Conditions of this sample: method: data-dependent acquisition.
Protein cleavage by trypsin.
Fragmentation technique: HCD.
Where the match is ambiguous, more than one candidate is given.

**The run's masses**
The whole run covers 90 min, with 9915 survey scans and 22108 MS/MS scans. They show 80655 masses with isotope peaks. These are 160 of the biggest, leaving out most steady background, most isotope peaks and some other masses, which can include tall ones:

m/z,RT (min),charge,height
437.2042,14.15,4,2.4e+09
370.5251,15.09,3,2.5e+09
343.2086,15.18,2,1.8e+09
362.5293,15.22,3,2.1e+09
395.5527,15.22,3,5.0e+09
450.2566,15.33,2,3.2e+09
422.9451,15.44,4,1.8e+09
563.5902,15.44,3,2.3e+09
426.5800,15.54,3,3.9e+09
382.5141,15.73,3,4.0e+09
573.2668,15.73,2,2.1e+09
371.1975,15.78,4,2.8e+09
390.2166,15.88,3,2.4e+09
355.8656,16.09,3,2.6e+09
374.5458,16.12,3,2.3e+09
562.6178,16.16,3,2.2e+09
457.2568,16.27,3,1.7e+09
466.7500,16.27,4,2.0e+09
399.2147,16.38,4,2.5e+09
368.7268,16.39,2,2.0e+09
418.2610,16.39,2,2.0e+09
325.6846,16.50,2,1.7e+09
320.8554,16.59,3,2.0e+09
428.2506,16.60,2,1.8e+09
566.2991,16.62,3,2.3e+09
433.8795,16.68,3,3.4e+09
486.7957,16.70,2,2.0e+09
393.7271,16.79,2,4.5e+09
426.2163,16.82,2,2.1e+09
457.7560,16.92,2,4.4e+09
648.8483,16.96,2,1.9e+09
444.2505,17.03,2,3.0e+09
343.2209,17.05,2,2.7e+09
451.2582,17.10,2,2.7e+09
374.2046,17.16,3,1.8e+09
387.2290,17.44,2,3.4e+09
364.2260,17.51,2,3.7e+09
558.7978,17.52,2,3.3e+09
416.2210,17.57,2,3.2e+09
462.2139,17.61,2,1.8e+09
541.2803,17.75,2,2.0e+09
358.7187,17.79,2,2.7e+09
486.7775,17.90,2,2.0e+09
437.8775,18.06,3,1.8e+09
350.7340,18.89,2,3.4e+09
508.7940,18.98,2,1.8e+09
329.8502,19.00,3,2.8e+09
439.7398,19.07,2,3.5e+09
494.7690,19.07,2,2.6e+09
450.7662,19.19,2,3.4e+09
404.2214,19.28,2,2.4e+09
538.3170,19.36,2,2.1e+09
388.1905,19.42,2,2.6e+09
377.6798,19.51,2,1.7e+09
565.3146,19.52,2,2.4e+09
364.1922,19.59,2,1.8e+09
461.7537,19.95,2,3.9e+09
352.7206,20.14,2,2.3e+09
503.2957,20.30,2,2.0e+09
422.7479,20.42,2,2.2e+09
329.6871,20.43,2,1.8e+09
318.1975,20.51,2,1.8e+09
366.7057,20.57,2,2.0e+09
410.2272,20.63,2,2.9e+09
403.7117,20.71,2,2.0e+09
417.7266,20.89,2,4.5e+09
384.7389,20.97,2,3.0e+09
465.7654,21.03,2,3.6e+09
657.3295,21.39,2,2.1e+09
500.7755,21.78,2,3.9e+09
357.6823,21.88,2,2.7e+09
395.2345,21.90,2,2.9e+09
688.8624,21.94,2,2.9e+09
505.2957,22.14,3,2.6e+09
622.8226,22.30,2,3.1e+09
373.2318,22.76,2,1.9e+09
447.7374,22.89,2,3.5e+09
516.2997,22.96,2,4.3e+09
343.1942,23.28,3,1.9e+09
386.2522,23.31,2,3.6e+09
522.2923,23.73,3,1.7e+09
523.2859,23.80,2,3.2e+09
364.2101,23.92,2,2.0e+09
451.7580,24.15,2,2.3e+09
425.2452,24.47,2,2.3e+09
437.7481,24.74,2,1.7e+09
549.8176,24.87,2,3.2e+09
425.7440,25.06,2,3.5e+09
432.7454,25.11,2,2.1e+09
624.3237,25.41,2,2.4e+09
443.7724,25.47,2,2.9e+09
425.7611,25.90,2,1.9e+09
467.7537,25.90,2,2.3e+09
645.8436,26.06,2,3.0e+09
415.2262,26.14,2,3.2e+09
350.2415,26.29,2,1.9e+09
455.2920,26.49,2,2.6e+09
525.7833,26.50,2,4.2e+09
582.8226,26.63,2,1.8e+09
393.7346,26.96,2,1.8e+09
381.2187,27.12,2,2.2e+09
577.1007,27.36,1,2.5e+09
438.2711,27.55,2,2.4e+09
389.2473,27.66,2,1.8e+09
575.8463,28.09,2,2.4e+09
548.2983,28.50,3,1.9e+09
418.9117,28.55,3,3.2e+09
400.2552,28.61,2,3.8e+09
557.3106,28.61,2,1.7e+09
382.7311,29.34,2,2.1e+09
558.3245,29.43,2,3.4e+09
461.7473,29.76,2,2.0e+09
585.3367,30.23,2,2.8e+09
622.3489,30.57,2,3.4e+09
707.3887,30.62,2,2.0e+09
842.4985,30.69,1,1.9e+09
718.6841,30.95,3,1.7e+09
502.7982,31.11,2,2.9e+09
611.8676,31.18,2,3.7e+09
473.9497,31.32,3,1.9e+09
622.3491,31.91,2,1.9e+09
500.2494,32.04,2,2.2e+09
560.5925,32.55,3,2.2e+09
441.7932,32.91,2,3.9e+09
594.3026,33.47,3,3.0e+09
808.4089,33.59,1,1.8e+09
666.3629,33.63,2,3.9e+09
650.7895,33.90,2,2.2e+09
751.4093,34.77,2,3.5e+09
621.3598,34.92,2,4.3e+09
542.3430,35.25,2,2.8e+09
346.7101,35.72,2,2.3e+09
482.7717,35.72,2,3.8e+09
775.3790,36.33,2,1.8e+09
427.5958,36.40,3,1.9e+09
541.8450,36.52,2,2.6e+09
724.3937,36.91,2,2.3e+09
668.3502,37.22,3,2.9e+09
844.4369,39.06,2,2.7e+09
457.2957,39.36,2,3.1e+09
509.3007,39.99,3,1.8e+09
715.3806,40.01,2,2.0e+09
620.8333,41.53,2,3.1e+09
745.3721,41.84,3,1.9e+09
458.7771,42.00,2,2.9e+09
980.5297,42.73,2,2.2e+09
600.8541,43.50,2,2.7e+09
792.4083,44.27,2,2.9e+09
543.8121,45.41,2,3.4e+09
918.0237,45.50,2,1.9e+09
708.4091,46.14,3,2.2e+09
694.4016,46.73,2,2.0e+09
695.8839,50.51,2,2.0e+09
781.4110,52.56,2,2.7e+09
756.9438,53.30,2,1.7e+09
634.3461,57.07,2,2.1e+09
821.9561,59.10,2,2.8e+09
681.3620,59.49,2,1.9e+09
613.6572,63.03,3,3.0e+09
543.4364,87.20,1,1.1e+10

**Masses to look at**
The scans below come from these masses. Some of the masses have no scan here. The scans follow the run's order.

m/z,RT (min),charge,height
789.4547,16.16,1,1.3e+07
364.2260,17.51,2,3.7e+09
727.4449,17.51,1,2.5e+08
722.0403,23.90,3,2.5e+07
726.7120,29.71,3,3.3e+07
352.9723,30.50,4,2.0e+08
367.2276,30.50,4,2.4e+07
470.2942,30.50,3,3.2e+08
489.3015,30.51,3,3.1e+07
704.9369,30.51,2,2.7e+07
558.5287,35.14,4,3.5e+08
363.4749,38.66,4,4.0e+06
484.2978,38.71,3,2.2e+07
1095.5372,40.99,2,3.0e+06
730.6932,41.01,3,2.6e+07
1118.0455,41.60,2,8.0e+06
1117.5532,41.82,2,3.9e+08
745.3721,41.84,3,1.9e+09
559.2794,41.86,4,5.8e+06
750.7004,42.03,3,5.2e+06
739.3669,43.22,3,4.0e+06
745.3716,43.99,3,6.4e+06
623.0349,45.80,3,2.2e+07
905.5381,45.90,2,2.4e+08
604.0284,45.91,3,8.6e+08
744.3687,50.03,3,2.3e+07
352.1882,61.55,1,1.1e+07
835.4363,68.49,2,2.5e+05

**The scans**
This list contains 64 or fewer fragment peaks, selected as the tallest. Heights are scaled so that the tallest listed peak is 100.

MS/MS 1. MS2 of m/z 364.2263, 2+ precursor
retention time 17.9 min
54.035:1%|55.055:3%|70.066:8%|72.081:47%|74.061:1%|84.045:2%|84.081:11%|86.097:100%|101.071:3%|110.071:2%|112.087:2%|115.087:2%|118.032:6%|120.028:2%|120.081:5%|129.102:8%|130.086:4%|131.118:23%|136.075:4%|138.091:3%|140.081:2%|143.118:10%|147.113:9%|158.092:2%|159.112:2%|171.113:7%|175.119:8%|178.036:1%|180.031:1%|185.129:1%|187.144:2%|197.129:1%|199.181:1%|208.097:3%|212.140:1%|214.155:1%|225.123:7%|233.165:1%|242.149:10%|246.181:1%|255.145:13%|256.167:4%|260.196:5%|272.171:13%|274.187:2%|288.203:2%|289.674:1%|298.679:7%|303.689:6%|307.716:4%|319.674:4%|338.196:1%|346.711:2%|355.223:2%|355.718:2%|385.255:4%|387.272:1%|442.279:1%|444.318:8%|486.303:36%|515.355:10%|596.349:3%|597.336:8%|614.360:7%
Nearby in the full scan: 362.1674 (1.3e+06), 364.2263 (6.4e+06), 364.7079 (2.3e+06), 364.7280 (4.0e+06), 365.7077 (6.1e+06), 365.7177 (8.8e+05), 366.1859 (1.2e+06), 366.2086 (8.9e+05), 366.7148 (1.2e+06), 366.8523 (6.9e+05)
Suggested sequence: LAGTLPR, very high
Identified fragments:
mz,ion
175.119,y1 +R
272.171,y2 +P
385.255,y3 +L
486.303,y4 +T
614.360,y6 +AG
185.129,b2 +LA
242.149,b3 +G
158.092,y1-NH3
255.145,y2-NH3
596.349,y6-H2O
597.336,y6-NH3
298.679,y6-H2O++
214.155,a3
355.223,prec-H2O++
70.066,Imm-P
74.061,Imm-T
86.097,Imm-L/I
112.087,Imm-R-NH3

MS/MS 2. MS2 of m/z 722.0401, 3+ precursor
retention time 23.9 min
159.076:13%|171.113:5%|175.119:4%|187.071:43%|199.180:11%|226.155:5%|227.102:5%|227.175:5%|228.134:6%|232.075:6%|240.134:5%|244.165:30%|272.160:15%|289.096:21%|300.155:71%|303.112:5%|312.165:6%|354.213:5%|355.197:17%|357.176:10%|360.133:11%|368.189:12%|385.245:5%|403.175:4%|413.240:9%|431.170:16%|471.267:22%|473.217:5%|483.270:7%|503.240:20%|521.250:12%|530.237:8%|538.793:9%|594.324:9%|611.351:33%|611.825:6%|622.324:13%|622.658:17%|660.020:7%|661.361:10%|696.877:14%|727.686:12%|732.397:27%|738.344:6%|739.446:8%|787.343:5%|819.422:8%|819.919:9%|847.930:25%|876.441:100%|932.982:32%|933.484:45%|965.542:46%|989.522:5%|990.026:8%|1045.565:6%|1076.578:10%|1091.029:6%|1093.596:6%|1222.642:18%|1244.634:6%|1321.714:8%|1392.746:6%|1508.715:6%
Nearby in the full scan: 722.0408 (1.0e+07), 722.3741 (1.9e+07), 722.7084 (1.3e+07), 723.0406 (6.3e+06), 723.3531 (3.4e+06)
Suggested sequence: no reliable match

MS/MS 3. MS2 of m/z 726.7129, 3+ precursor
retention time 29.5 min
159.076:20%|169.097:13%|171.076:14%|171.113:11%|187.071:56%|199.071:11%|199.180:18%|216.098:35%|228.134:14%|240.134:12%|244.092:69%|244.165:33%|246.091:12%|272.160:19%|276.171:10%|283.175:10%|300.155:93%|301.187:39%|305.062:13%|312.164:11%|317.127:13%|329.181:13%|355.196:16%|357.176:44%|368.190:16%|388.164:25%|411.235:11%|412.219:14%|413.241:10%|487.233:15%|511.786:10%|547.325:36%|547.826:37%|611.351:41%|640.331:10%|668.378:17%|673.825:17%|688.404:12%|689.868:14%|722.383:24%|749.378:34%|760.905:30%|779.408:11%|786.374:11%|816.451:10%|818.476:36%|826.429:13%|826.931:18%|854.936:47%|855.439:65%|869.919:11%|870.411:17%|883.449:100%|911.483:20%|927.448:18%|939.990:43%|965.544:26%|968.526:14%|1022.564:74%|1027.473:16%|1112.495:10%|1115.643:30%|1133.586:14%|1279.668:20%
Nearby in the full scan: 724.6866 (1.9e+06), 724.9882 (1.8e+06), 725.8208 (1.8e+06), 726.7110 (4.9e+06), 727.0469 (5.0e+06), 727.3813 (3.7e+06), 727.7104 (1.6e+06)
Suggested sequence: GEILGGMAAVEQPEKPAAQPK[+57.0215], low; else GEILGGMAAVEQPEK[+57.0215]PAAQPK, very low
Identified fragments (best match):
mz,ion
301.187,y2 +PK[+57.0215]
668.378,y6
1022.564,y9 +PEK
511.786,y9++
1279.668,y11 +EQ
640.331,y11++
689.868,y12++ +V
760.905,y14++ +AA
826.429,y15++ +M
854.936,y16++ +G
883.449,y17++ +G
939.990,y18++ +L
187.071,b2 +GE
300.155,b3 +I
413.241,b4 +L
283.175,y2-H2O
411.235,y3-H2O
412.219,y3-NH3
1133.586,y10-NH3
159.076,a2
272.160,a3
169.097,int(PA)
171.113,int(LG)
228.134,int(LGG)
240.134,int(PAA)
246.091,int(GGM)
317.127,int(GGMA)
355.196,int(PEK)
357.176,int(VEQ)
368.190,int(PAAQ)
826.931,y15++ isotope
855.439,y16++ isotope

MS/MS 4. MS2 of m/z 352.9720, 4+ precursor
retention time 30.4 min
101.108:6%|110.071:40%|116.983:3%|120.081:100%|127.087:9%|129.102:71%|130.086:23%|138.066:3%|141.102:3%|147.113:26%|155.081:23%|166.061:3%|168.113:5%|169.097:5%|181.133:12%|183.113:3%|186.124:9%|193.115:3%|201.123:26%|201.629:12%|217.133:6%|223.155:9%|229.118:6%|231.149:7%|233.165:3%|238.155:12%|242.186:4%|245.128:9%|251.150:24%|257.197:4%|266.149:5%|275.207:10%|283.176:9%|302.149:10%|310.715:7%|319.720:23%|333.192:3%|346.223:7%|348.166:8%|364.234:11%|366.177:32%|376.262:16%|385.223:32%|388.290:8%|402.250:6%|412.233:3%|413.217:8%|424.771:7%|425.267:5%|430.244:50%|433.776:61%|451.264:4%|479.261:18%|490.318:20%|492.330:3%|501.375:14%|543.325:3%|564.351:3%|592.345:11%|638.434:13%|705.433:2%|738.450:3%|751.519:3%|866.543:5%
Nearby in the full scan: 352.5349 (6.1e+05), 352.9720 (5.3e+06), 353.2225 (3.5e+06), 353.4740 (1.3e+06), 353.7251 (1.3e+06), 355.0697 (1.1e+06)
Suggested sequence: KGPFIDLHLLKK, very high
Identified fragments:
mz,ion
147.113,y1 +K
275.207,y2 +K
388.290,y3 +L
501.375,y4 +L
638.434,y5 +H
319.720,y5++
751.519,y6 +L
376.262,y6++
866.543,y7 +D
433.776,y7++
490.318,y8++ +I
186.124,b2 +KG
283.176,b3 +P
430.244,b4 +F
543.325,b5 +I
129.102,y1-H2O
130.086,y1-NH3
257.197,y2-H2O
424.771,y7-H2O++
425.267,y7-NH3++
168.113,b2-H2O
169.097,b2-NH3
266.149,b3-NH3
412.233,b4-H2O
413.217,b4-NH3
101.108,a1
402.250,a4
127.087,int(GP-CO)
155.081,int(GP)
201.123,int(ID-CO)
217.133,int(PF-CO)
223.155,int(LH-CO)
229.118,int(ID)
242.186,int(LK)
245.128,int(PF)
251.150,int(LH)
302.149,int(GPF)
364.234,int(LHL)
366.177,int(DLH)
479.261,int(IDLH)
492.330,int(HLLK)
110.071,Imm-H
120.081,Imm-F

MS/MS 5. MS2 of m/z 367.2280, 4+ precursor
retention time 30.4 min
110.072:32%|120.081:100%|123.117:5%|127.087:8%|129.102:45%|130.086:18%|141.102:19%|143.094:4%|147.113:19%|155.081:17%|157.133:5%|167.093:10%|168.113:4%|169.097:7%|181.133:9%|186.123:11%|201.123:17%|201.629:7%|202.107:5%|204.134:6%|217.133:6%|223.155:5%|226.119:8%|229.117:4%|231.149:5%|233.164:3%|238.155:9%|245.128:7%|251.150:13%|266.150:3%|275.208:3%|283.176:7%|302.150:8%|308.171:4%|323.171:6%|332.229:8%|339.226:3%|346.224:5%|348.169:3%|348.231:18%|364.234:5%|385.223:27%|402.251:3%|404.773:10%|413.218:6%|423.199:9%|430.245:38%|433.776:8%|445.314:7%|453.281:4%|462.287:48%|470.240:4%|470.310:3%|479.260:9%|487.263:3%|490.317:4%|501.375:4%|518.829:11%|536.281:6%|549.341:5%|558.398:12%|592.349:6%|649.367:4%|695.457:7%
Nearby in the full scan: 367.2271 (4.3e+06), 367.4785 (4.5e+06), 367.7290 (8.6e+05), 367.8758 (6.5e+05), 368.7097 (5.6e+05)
Compared with scan 4, this peptide measures about 57.02 Da heavier. Shared peaks include scan 4's b2, b3, b4 and y1. Shifted by that mass, divided by the ion's charge: scan 4's y2 to 332.229, y3 to 445.314, y4 to 558.398, y5 to 695.457, y5++ to 348.231.
Suggested sequence: KGPFIDLHLLK[+57.0215]K, moderate
Identified fragments:
mz,ion
147.113,y1 +K
332.229,y2 +K[+57.0215]
445.314,y3 +L
558.398,y4 +L
695.457,y5 +H
348.231,y5++
404.773,y6++ +L
462.287,y7++ +D
518.829,y8++ +I
346.224,y8+++
186.123,b2 +KG
283.176,b3 +P
430.245,b4 +F
129.102,y1-H2O
130.086,y1-NH3
453.281,y7-H2O++
168.113,b2-H2O
169.097,b2-NH3
266.150,b3-NH3
413.218,b4-NH3
402.251,a4
127.087,int(GP-CO)
155.081,int(GP)
201.123,int(ID-CO)
217.133,int(PF-CO)
223.155,int(LH-CO)
229.117,int(ID)
245.128,int(PF)
251.150,int(LH)
302.150,int(GPF)
364.234,int(LHL)
479.260,int(IDLH)
110.072,Imm-H
120.081,Imm-F

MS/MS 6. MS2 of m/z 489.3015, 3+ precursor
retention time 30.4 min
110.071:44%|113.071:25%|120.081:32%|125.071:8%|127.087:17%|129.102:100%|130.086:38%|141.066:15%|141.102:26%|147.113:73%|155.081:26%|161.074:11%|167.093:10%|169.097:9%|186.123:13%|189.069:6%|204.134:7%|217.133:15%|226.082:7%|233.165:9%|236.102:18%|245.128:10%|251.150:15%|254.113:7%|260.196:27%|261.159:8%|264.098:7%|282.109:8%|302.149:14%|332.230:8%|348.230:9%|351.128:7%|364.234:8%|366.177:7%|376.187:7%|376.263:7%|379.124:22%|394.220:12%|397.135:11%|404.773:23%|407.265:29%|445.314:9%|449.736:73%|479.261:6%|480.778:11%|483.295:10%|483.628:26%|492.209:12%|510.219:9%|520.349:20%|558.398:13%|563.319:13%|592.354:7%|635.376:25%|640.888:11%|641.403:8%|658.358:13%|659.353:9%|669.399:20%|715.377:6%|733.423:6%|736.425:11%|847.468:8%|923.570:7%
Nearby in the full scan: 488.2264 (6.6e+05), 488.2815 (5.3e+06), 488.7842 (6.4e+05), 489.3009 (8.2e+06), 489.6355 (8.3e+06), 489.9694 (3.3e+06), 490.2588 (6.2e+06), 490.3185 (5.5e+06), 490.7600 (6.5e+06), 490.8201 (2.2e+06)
Against scan 4, the neutral mass is about 57.02 Da heavier. Recurring here: scan 4's b2 and y1. Shifted by that mass, divided by the ion's charge: scan 4's y2 to 332.230, y3 to 445.314, y4 to 558.398, y5++ to 348.230, y6++ to 404.773.
Suggested sequence: KGPFIDLHLLK[+57.0215]K, moderate
Identified fragments:
mz,ion
147.113,y1 +K
332.230,y2 +K[+57.0215]
445.314,y3 +L
558.398,y4 +L
348.230,y5++ +H
404.773,y6++ +L
923.570,y7 +D
592.354,y9++ +FI
640.888,y10++ +P
669.399,y11++ +G
186.123,b2 +KG
658.358,b6
129.102,y1-H2O
130.086,y1-NH3
169.097,b2-NH3
483.295,prec-H2O+++
483.628,prec-NH3+++
302.149,int(GPF)
364.234,int(LHL)
366.177,int(DLH)
376.187,int(FID)
479.261,int(IDLH)
110.071,Imm-H
120.081,Imm-F

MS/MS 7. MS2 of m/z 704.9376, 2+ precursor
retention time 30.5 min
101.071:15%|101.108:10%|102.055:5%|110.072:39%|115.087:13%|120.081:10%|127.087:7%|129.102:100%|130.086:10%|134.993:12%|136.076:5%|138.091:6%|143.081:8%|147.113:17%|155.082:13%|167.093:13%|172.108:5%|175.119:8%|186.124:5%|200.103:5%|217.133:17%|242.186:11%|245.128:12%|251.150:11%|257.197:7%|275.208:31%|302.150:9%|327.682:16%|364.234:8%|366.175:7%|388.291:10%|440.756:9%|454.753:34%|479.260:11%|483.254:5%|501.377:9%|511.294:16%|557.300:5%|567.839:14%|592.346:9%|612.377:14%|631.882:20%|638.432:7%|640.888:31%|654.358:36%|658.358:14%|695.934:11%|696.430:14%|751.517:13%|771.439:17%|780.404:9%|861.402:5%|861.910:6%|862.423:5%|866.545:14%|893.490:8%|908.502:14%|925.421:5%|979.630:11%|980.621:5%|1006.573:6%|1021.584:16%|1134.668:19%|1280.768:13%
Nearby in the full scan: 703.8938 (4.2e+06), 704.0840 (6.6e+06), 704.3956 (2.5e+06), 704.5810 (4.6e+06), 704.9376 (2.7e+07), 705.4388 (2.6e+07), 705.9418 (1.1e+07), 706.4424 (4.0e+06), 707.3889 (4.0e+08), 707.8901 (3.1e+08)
Same neutral mass as scan 4, in a different charge state and at about the same time. The peaks in common include that scan's b2, y1, y2, y3, y4, y5, y6 and y7.
Suggested sequence: KGPFIDLHLLKK, very high
Identified fragments:
mz,ion
147.113,y1 +K
275.208,y2 +K
388.291,y3 +L
501.377,y4 +L
638.432,y5 +H
751.517,y6 +L
866.545,y7 +D
979.630,y8 +I
612.377,y10++ +PF
1280.768,y11 +G
640.888,y11++
186.124,b2 +KG
658.358,b6
771.439,b7 +L
908.502,b8 +H
454.753,b8++
1021.584,b9 +L
511.294,b9++
1134.668,b10 +L
567.839,b10++
631.882,b11++ +K
129.102,y1-H2O
130.086,y1-NH3
257.197,y2-H2O
101.108,a1
695.934,prec-H2O++
696.430,prec-NH3++
127.087,int(GP-CO)
155.082,int(GP)
217.133,int(PF-CO)
242.186,int(LK)
245.128,int(PF)
251.150,int(LH)
302.150,int(GPF)
364.234,int(LHL)
366.175,int(DLH)
479.260,int(IDLH)
110.072,Imm-H
120.081,Imm-F

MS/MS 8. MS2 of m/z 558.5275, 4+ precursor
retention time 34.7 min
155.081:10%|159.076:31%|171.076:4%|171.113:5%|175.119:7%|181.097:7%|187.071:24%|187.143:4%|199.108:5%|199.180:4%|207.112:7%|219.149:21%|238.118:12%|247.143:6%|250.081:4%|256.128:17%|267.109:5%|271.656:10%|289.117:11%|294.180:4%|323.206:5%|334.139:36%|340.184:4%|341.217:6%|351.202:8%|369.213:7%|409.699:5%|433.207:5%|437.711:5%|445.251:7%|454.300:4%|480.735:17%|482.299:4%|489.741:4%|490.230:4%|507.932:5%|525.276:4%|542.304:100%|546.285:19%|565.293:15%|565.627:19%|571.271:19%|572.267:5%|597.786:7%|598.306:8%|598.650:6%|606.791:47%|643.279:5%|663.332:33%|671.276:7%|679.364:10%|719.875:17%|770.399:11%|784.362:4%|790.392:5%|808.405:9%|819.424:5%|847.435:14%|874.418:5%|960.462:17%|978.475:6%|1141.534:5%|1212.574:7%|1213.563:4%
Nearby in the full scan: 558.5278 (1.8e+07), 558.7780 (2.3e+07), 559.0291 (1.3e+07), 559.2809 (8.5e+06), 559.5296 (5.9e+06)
Suggested sequence: no peptide assigned

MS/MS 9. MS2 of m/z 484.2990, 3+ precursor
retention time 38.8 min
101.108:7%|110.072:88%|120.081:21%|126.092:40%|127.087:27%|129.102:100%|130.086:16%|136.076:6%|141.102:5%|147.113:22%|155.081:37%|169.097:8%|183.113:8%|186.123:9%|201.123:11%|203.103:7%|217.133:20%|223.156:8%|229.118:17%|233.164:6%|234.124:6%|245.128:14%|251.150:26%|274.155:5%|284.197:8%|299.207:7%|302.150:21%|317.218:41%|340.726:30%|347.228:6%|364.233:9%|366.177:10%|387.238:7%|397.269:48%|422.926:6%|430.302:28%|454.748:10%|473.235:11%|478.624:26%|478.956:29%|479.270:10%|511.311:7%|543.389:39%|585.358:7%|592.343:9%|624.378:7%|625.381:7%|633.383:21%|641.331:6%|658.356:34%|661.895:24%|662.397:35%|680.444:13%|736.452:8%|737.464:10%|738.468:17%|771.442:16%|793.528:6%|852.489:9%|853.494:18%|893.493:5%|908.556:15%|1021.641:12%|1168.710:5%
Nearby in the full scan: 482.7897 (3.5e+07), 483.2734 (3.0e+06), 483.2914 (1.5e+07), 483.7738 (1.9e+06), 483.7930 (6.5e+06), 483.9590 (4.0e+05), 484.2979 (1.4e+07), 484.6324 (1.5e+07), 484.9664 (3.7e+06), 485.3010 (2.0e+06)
Compared with scan 7, this peptide measures about 42.01 Da heavier. Shared peaks include scan 7's b2, b6, b7, b8++ and y1. Shifted by that mass: that scan's y2 to 317.218, y3 to 430.302, y4 to 543.389, y5 to 680.444, y6 to 793.528.
Suggested sequence: KGPFIDLHLLK[+42.0106]K, high
Identified fragments:
mz,ion
147.113,y1 +K
317.218,y2 +K[+42.0106]
430.302,y3 +L
543.389,y4 +L
680.444,y5 +H
340.726,y5++
793.528,y6 +L
397.269,y6++
908.556,y7 +D
1021.641,y8 +I
1168.710,y9 +F
633.383,y10++ +P
661.895,y11++ +G
186.123,b2 +KG
658.356,b6
771.442,b7 +L
454.748,b8++ +H
129.102,y1-H2O
130.086,y1-NH3
299.207,y2-H2O
624.378,y10-H2O++
169.097,b2-NH3
641.331,b6-NH3
101.108,a1
478.624,prec-NH3+++
127.087,int(GP-CO)
155.081,int(GP)
201.123,int(ID-CO)
217.133,int(PF-CO)
223.156,int(LH-CO)
229.118,int(ID)
245.128,int(PF)
251.150,int(LH)
284.197,int(LK[+42.0106])
302.150,int(GPF)
364.233,int(LHL)
366.177,int(DLH)
110.072,Imm-H
120.081,Imm-F
126.092,Imm-K(ac)-NH3
478.956,prec-NH3+++ isotope
662.397,y11++ isotope

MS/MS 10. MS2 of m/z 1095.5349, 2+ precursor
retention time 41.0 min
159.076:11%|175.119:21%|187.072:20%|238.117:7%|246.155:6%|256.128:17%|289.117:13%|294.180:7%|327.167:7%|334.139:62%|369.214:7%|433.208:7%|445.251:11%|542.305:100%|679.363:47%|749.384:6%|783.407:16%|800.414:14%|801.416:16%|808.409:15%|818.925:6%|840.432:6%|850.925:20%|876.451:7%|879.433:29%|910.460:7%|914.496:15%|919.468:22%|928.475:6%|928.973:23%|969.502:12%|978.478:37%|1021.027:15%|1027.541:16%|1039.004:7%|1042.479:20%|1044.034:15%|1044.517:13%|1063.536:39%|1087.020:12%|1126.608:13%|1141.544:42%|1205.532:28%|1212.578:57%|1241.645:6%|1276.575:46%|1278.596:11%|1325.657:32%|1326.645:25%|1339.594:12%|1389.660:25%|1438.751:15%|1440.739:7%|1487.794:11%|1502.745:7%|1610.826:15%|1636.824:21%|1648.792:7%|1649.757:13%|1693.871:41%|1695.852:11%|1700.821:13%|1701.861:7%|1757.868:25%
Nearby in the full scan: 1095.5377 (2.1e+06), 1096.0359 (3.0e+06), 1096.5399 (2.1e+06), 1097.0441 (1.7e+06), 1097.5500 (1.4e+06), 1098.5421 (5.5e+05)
Suggested sequence: DAFVGPTLIAYSM[+15.9949]EHPGAAAR, very high
Identified fragments:
mz,ion
175.119,y1 +R
246.155,y2 +A
445.251,y5 +GAA
542.305,y6 +P
679.363,y7 +H
808.409,y8 +E
1042.479,y10 +SM[+15.9949]
1205.532,y11 +Y
1276.575,y12 +A
1389.660,y13 +I
1502.745,y14 +L
1700.821,y16 +PT
850.925,y16++
1757.868,y17 +G
879.433,y17++
928.973,y18++ +V
187.072,b2 +DA
334.139,b3 +F
433.208,b4 +V
801.416,b8
914.496,b9 +I
1648.792,b15
978.478,y10-CH4SO
1141.544,y11-CH4SO
1212.578,y12-CH4SO
1325.657,y13-CH4SO
1438.751,y14-CH4SO
818.925,y16-CH4SO++
1693.871,y17-CH4SO
783.407,b8-H2O
159.076,a2
1063.536,prec-CH4SO++
1087.020,prec-NH3++
238.117,int(GPT-H2O)
256.128,int(GPT)
369.214,int(GPTL)

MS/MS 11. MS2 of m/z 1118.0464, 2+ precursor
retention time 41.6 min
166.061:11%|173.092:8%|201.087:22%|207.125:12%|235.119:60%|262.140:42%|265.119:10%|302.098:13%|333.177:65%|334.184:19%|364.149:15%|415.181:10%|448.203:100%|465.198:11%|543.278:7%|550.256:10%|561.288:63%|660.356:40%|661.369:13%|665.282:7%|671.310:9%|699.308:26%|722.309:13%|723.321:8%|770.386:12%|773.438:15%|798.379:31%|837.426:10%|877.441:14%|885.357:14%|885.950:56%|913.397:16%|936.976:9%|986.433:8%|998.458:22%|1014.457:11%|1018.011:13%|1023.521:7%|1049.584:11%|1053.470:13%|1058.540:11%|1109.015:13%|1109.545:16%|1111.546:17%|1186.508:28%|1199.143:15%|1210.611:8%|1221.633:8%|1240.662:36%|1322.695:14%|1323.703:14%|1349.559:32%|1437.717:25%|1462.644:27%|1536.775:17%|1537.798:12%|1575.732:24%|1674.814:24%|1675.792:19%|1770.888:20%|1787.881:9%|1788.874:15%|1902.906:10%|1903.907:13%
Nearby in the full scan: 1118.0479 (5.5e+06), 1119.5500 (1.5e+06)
Suggested sequence: AEYTPHVDTGDYIIVLN[+0.9840]ADK, very high
Identified fragments:
mz,ion
262.140,y2 +DK
333.177,y3 +A
448.203,y4 +N[+0.9840]
561.288,y5 +L
660.356,y6 +V
773.438,y7 +I
1049.584,y9 +YI
1221.633,y11 +GD
1322.695,y12 +T
1437.717,y13 +D
1536.775,y14 +V
837.426,y15++ +H
1770.888,y16 +P
885.950,y16++
1018.011,y18++ +YT
201.087,b2 +AE
364.149,b3 +Y
465.198,b4 +T
699.308,b6 +PH
798.379,b7 +V
913.397,b8 +D
1014.457,b9 +T
1186.508,b11 +GD
1349.559,b12 +Y
1462.644,b13 +I
1575.732,b14 +I
1674.814,b15 +V
1787.881,b16 +L
1902.906,b17 +N[+0.9840]
543.278,y5-H2O
877.441,y16-NH3++
1053.470,b10-H2O
173.092,a2
671.310,a6
770.386,a7
1109.545,prec-NH3++
207.125,int(PH-CO)
235.119,int(PH)
265.119,int(YT)
302.098,int(N[+0.9840]AD)
415.181,int(LN[+0.9840]AD)
1323.703,y12 isotope
1788.874,b16 isotope
1903.907,b17 isotope

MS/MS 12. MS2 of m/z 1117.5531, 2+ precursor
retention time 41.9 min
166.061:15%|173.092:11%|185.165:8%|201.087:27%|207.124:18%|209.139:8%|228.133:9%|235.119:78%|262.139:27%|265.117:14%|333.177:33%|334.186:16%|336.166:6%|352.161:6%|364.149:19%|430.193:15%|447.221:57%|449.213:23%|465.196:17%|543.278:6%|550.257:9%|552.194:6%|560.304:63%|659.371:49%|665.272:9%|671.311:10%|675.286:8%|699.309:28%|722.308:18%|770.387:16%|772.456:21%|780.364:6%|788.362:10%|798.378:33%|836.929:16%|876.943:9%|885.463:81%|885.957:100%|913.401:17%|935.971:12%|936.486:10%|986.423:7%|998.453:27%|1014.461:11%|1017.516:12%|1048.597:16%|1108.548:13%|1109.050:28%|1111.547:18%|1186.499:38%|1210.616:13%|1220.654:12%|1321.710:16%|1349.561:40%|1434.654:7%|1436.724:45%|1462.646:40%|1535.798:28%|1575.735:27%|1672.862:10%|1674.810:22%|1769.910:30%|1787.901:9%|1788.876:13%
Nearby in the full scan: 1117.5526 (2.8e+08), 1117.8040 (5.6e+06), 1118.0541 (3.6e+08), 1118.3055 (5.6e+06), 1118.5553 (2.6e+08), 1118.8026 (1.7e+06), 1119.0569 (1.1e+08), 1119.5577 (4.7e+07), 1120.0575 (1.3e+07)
Relative to scan 11, this peptide measures about 0.99 Da lighter. Recurring here: that scan's b11, b12, b13, b14, b15, b16, y2 and y3. Moved by the same mass: that scan's y4 to 447.221, y5 to 560.304, y6 to 659.371, y7 to 772.456, y9 to 1048.597.
Suggested sequence: AEYTPHVDTGDYIIVLNADK, very high
Identified fragments:
mz,ion
262.139,y2 +DK
333.177,y3 +A
447.221,y4 +N
560.304,y5 +L
659.371,y6 +V
772.456,y7 +I
1048.597,y9 +YI
1220.654,y11 +GD
1321.710,y12 +T
1436.724,y13 +D
1535.798,y14 +V
1672.862,y15 +H
836.929,y15++
1769.910,y16 +P
885.463,y16++
935.971,y17++ +T
1017.516,y18++ +Y
201.087,b2 +AE
364.149,b3 +Y
465.196,b4 +T
699.309,b6 +PH
798.378,b7 +V
913.401,b8 +D
1014.461,b9 +T
1186.499,b11 +GD
1349.561,b12 +Y
675.286,b12++
1462.646,b13 +I
1575.735,b14 +I
788.362,b14++
1674.810,b15 +V
1787.901,b16 +L
430.193,y4-NH3
543.278,y5-NH3
876.943,y16-NH3++
780.364,b7-H2O
173.092,a2
671.311,a6
770.387,a7
1434.654,a13
1108.548,prec-H2O++
1109.050,prec-NH3++
207.124,int(PH-CO)
228.133,int(LN)
235.119,int(PH)
265.117,int(YT)
334.186,int(PHV)
336.166,int(TPH)
352.161,int(HVD)
449.213,int(PHVD)
885.957,y16++ isotope

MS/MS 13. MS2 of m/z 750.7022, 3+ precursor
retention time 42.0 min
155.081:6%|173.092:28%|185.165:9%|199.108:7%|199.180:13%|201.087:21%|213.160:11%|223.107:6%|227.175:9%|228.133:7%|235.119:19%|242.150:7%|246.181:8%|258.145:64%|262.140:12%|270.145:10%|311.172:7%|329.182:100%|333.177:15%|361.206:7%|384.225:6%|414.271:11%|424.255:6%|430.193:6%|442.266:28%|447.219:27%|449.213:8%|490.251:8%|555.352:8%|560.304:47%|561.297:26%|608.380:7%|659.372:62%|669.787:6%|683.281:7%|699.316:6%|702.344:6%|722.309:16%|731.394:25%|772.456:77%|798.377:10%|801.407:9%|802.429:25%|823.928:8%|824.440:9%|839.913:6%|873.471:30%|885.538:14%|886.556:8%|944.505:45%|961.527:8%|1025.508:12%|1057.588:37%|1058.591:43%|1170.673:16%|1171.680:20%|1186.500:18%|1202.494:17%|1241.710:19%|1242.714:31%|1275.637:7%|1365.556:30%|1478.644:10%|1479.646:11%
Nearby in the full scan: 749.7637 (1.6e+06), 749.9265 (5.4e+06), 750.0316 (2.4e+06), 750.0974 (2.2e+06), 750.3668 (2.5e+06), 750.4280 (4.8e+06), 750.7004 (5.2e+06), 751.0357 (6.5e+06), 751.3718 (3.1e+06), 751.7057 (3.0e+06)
Suggested sequence: not identified

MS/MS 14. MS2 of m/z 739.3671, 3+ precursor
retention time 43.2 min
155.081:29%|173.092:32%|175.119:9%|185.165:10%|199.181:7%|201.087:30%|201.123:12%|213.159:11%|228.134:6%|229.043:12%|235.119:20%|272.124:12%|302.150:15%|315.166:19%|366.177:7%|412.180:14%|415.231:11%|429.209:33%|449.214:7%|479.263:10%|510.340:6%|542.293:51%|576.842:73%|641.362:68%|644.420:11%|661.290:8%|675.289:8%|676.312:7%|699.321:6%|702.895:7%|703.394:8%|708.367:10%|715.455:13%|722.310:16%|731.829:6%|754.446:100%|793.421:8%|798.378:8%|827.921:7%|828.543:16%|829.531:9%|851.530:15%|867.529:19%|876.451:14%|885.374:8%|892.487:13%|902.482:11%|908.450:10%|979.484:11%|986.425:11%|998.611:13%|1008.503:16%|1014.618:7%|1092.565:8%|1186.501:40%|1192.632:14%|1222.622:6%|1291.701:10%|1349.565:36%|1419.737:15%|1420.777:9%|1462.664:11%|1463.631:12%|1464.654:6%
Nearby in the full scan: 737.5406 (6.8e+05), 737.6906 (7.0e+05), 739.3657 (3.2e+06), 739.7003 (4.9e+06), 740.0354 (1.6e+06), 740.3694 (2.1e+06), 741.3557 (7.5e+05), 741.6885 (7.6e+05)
Against scan 12, this peptide measures about 18.01 Da lighter. The peaks in common include that scan's b2, b7, b11, b12 and b12++. Moved by the same mass: scan 12's y3 to 315.166, y4 to 429.209, y5 to 542.293, y6 to 641.362, y7 to 754.446.
Suggested sequence: AEYTPHVDTGDYIIVLNAD[-18.0106]K, high
Identified fragments:
mz,ion
315.166,y3 +AD[-18.0106]K
429.209,y4 +N
542.293,y5 +L
641.362,y6 +V
754.446,y7 +I
867.529,y8 +I
827.921,y15++
876.451,y16++ +P
1008.503,y18++ +YT
201.087,b2 +AE
798.378,b7
1186.501,b11
1349.565,b12 +Y
675.289,b12++
731.829,b13++ +I
412.180,y4-NH3
173.092,a2
185.165,int(IV-CO)
213.159,int(IV)
228.134,int(LN)
235.119,int(PH)
449.214,int(PHVD)

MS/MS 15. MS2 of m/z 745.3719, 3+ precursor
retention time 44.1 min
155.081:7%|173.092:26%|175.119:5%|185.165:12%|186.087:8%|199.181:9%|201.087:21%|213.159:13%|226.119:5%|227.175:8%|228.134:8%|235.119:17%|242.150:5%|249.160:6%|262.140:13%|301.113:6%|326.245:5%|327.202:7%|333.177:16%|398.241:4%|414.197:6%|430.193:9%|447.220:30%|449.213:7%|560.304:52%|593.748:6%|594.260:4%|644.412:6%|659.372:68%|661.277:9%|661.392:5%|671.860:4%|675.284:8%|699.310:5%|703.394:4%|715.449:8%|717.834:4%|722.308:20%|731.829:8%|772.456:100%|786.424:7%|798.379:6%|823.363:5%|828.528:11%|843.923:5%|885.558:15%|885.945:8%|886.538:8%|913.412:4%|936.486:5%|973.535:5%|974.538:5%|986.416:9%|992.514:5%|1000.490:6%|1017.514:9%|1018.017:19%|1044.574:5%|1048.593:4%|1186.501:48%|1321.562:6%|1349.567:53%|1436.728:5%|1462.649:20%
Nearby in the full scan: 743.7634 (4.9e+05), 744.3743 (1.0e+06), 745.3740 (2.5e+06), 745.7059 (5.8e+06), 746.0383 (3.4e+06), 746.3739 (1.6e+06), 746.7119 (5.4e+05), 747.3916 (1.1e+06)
The same neutral mass as scan 12, at another charge, but 2 min later. The peaks in common include that scan's y2, y3, y4, y5, y6, y7, y13 and y18++.
Suggested sequence: AEYTPHVDTGDYIIVLNADK, very high
Identified fragments:
mz,ion
262.140,y2 +DK
333.177,y3 +A
447.220,y4 +N
560.304,y5 +L
659.372,y6 +V
772.456,y7 +I
1436.728,y13
1017.514,y18++
201.087,b2 +AE
699.310,b6
798.379,b7 +V
913.412,b8 +D
1186.501,b11 +TGD
1349.567,b12 +Y
675.284,b12++
1462.649,b13 +I
731.829,b13++
430.193,y4-NH3
173.092,a2
1321.562,a12
185.165,int(IV-CO)
186.087,int(NA)
199.181,int(II-CO)
213.159,int(IV)
227.175,int(II)
228.134,int(LN)
235.119,int(PH)
301.113,int(NAD)
326.245,int(IIV)
327.202,int(VLN)
398.241,int(VLNA)
414.197,int(LNAD)
449.213,int(PHVD)
1018.017,y18++ isotope

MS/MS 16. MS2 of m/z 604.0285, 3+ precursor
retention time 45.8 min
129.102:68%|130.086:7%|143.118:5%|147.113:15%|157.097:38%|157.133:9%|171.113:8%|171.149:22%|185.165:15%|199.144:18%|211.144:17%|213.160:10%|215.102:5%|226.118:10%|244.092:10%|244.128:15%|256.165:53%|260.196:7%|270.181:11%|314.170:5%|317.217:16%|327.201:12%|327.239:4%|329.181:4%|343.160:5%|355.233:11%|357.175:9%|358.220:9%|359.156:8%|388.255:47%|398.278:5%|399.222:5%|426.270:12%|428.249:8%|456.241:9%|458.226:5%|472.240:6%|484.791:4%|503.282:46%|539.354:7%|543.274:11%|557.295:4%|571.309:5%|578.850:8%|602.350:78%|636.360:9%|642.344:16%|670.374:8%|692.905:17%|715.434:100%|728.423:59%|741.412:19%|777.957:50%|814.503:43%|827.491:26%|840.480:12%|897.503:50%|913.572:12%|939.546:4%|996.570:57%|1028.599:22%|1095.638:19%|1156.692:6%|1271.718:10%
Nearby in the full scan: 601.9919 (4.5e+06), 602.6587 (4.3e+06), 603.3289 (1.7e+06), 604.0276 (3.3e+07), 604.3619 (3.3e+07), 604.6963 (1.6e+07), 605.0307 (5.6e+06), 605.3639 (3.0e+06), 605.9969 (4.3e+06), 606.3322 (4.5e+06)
Suggested sequence: GVVVAIDKDVVLVDAGLK, very high
Identified fragments:
mz,ion
147.113,y1 +K
260.196,y2 +L
317.217,y3 +G
388.255,y4 +A
503.282,y5 +D
602.350,y6 +V
715.434,y7 +L
358.220,y7++
814.503,y8 +V
913.572,y9 +V
1028.599,y10 +D
1156.692,y11 +K
578.850,y11++
1271.718,y12 +D
636.360,y12++
692.905,y13++ +I
728.423,y14++ +A
777.957,y15++ +V
827.491,y16++ +V
157.097,b2 +GV
256.165,b3 +V
355.233,b4 +V
426.270,b5 +A
539.354,b6 +I
897.503,b9 +DKD
996.570,b10 +V
1095.638,b11 +V
130.086,y1-NH3
129.102,a2
327.239,a4
398.278,a5
143.118,int(VA-CO)
171.113,int(VA)
171.149,int(VV-CO)
185.165,int(VL-CO)
199.144,int(VV)
213.160,int(VL)
215.102,int(DV)
244.092,int(DAG)
244.128,int(DK)
270.181,int(VVA)
314.170,int(DVV)
343.160,int(VDAG)
357.175,int(DAGL)
359.156,int(DKD)
399.222,int(VAID)
428.249,int(AIDK)
458.226,int(DKDV)
472.240,int(IDKD)

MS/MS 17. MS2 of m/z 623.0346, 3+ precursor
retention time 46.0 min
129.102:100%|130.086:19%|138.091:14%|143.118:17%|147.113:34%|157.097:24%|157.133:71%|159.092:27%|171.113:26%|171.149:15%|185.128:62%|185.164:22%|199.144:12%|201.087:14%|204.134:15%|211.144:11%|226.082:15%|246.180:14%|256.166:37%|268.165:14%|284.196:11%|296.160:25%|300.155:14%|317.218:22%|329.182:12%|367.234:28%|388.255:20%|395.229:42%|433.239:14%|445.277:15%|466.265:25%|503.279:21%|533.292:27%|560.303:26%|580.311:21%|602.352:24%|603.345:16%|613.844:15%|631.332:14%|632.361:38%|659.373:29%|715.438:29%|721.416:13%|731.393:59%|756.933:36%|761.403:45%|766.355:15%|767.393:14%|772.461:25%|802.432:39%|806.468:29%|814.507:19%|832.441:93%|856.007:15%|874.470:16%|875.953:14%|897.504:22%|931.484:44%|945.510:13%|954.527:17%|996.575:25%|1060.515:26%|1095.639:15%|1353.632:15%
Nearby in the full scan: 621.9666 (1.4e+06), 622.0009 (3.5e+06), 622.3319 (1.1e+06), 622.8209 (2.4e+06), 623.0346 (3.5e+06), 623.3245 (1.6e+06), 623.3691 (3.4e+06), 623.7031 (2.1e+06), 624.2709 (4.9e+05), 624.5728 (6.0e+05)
Relative to scan 16, this peptide measures about 57.02 Da heavier. The peaks in common include scan 16's b2, b3, b9, b10, b11, y1, y3 and y4. Moved by the same mass, divided by the ion's charge: that scan's y5 to 560.303, y6 to 659.373, y7 to 772.461, y13++ to 721.416, y14++ to 756.933.
Suggested sequence: GVVVAIDKDVVLVD[+57.0215]AGLK, low
Identified fragments:
mz,ion
147.113,y1 +K
317.218,y3 +GL
388.255,y4 +A
560.303,y5 +D[+57.0215]
659.373,y6 +V
772.461,y7 +L
721.416,y13++
756.933,y14++ +A
806.468,y15++ +V
856.007,y16++ +V
157.097,b2 +GV
256.166,b3 +V
897.504,b9
996.575,b10 +V
1095.639,b11 +V
130.086,y1-NH3
129.102,a2
284.196,int(VAI)
300.155,int(AID)

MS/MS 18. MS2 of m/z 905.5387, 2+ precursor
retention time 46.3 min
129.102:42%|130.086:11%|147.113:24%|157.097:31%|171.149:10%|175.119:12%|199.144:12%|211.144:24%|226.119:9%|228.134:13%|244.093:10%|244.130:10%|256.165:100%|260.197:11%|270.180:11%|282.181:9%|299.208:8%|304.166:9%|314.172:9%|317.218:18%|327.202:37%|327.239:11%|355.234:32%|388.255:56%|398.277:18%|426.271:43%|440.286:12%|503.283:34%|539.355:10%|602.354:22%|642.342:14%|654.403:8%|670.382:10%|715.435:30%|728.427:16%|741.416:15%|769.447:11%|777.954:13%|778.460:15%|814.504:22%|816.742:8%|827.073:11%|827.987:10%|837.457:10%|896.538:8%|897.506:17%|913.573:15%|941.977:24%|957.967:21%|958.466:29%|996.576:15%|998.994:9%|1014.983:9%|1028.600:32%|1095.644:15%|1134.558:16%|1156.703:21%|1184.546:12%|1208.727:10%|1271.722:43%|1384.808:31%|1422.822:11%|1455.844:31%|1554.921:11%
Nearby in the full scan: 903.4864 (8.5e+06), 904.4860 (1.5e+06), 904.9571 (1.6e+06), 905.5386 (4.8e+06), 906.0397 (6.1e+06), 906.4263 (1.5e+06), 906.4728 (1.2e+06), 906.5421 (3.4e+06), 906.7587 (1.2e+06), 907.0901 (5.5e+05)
Same neutral mass as scan 16, in a different charge state. Recurring here: scan 16's y7, y8, y9, y10, y11, y12, y14++ and y15++.
Suggested sequence: GVVVAIDKDVVLVDAGLK, very high
Identified fragments:
mz,ion
147.113,y1 +K
260.197,y2 +L
317.218,y3 +G
388.255,y4 +A
503.283,y5 +D
602.354,y6 +V
715.435,y7 +L
814.504,y8 +V
913.573,y9 +V
1028.600,y10 +D
1156.703,y11 +K
1271.722,y12 +D
1384.808,y13 +I
1455.844,y14 +A
728.427,y14++
1554.921,y15 +V
777.954,y15++
157.097,b2 +GV
256.165,b3 +V
355.234,b4 +V
426.271,b5 +A
539.355,b6 +I
897.506,b9 +DKD
996.576,b10 +V
1095.644,b11 +V
1208.727,b12 +L
654.403,b13++ +V
1422.822,b14 +D
130.086,y1-NH3
299.208,y3-H2O
769.447,y15-NH3++
129.102,a2
327.239,a4
398.277,a5
896.538,prec-H2O++
171.149,int(VV-CO)
199.144,int(VV)
244.093,int(DAG)
244.130,int(DK)
270.180,int(VVA)
314.172,int(DVV)
778.460,y15++ isotope

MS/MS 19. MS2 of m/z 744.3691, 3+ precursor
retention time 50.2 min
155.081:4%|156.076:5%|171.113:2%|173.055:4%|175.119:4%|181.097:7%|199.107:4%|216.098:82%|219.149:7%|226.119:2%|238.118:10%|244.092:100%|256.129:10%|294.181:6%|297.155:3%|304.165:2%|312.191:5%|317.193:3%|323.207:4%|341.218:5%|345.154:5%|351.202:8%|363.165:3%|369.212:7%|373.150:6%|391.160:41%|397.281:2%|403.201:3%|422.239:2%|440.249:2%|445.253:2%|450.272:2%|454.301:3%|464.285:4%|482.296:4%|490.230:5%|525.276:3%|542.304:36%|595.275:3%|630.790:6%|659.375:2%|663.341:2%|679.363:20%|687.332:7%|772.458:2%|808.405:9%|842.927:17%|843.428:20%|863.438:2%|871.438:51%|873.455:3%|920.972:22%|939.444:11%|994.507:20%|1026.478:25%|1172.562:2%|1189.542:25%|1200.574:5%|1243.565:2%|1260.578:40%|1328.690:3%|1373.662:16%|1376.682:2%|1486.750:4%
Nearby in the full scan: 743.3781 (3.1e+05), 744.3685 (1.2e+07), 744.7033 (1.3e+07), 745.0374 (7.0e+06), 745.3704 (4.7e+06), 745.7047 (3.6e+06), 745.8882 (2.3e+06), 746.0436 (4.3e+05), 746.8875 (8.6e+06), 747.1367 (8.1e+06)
Relative to scan 10, this peptide measures about 41.03 Da heavier. The peaks in common include scan 10's y1, y5, y6, y7 and y8. Moved by the same mass, divided by the ion's charge: scan 10's y16++ to 871.438 (y17++ here).
Suggested sequence: [+57.0215]-DAFVGPTLIAYSMEHPGAAAR, low; else D[+57.0215]AFVGPTLIAYSMEHPGAAAR, very low
Identified fragments (best match):
mz,ion
175.119,y1 +R
317.193,y3 +AA
445.253,y5 +GA
542.304,y6 +P
679.363,y7 +H
808.405,y8 +E
939.444,y9 +M
1026.478,y10 +S
1189.542,y11 +Y
595.275,y11++
1260.578,y12 +A
630.790,y12++
1373.662,y13 +I
687.332,y13++
1486.750,y14 +L
842.927,y16++ +PT
871.438,y17++ +G
920.972,y18++ +V
994.507,y19++ +F
663.341,y19+++
173.055,b1 +[+57.0215]-D
244.092,b2 +A
391.160,b3 +F
490.230,b4 +V
525.276,y6-NH3
373.150,b3-H2O
216.098,a2
363.165,a3
155.081,int(GP)
171.113,int(PT-CO)
181.097,int(PT-H2O)
199.107,int(PT)
226.119,int(PGA)
238.118,int(GPT-H2O)
256.129,int(GPT)
294.181,int(PTL-H2O)
297.155,int(PGAA)
304.165,int(FVG)
312.191,int(PTL)
369.212,int(GPTL)
659.375,int(PTLIAY)
843.428,y16++ isotope

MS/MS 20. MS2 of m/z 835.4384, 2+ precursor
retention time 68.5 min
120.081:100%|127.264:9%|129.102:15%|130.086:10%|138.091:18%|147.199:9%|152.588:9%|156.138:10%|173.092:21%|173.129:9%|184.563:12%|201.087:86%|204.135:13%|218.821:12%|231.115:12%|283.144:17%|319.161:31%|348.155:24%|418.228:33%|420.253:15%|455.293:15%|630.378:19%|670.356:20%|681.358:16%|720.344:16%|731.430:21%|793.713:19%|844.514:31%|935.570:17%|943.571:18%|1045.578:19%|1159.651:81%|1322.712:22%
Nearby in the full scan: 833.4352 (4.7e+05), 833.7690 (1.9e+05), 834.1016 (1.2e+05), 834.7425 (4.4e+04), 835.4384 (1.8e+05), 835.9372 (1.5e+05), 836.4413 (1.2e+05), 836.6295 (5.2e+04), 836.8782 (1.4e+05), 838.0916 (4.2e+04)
Suggested sequence: AEFYSEVLTIVVDGK, very high
Identified fragments:
mz,ion
204.135,y2 +GK
319.161,y3 +D
418.228,y4 +V
630.378,y6 +IV
731.430,y7 +T
844.514,y8 +L
1159.651,y11 +SEV
1322.712,y12 +Y
201.087,b2 +AE
348.155,b3 +F
129.102,y1-H2O
130.086,y1-NH3
173.092,a2
120.081,Imm-F

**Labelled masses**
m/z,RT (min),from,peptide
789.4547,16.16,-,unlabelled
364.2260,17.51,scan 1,LAGTLPR
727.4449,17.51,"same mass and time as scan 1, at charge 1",LAGTLPR
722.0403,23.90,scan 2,unlabelled
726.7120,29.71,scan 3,GEILGGMAAVEQPEKPAAQPK[+57.0215] (uncertain)
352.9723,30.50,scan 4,KGPFIDLHLLKK
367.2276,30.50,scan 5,KGPFIDLHLLK[+57.0215]K (uncertain)
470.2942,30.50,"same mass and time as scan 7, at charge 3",KGPFIDLHLLKK
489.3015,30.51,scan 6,KGPFIDLHLLK[+57.0215]K (uncertain)
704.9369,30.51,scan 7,KGPFIDLHLLKK
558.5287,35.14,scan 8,unlabelled
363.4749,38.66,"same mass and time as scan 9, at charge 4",KGPFIDLHLLK[+42.0106]K
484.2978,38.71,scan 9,KGPFIDLHLLK[+42.0106]K
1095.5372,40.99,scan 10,DAFVGPTLIAYSM[+15.9949]EHPGAAAR
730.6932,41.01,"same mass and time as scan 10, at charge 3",DAFVGPTLIAYSM[+15.9949]EHPGAAAR
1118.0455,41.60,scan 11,AEYTPHVDTGDYIIVLN[+0.9840]ADK
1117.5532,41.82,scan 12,AEYTPHVDTGDYIIVLNADK
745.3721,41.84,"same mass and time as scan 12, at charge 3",AEYTPHVDTGDYIIVLNADK
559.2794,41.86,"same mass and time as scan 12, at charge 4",AEYTPHVDTGDYIIVLNADK
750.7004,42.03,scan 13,unlabelled
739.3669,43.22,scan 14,AEYTPHVDTGDYIIVLNAD[-18.0106]K
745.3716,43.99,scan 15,AEYTPHVDTGDYIIVLNADK
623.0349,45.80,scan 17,GVVVAIDKDVVLVD[+57.0215]AGLK (uncertain)
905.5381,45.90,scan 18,GVVVAIDKDVVLVDAGLK
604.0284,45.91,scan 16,GVVVAIDKDVVLVDAGLK
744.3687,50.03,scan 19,[+57.0215]-DAFVGPTLIAYSMEHPGAAAR (site uncertain)
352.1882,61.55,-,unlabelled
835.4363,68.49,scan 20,AEFYSEVLTIVVDGK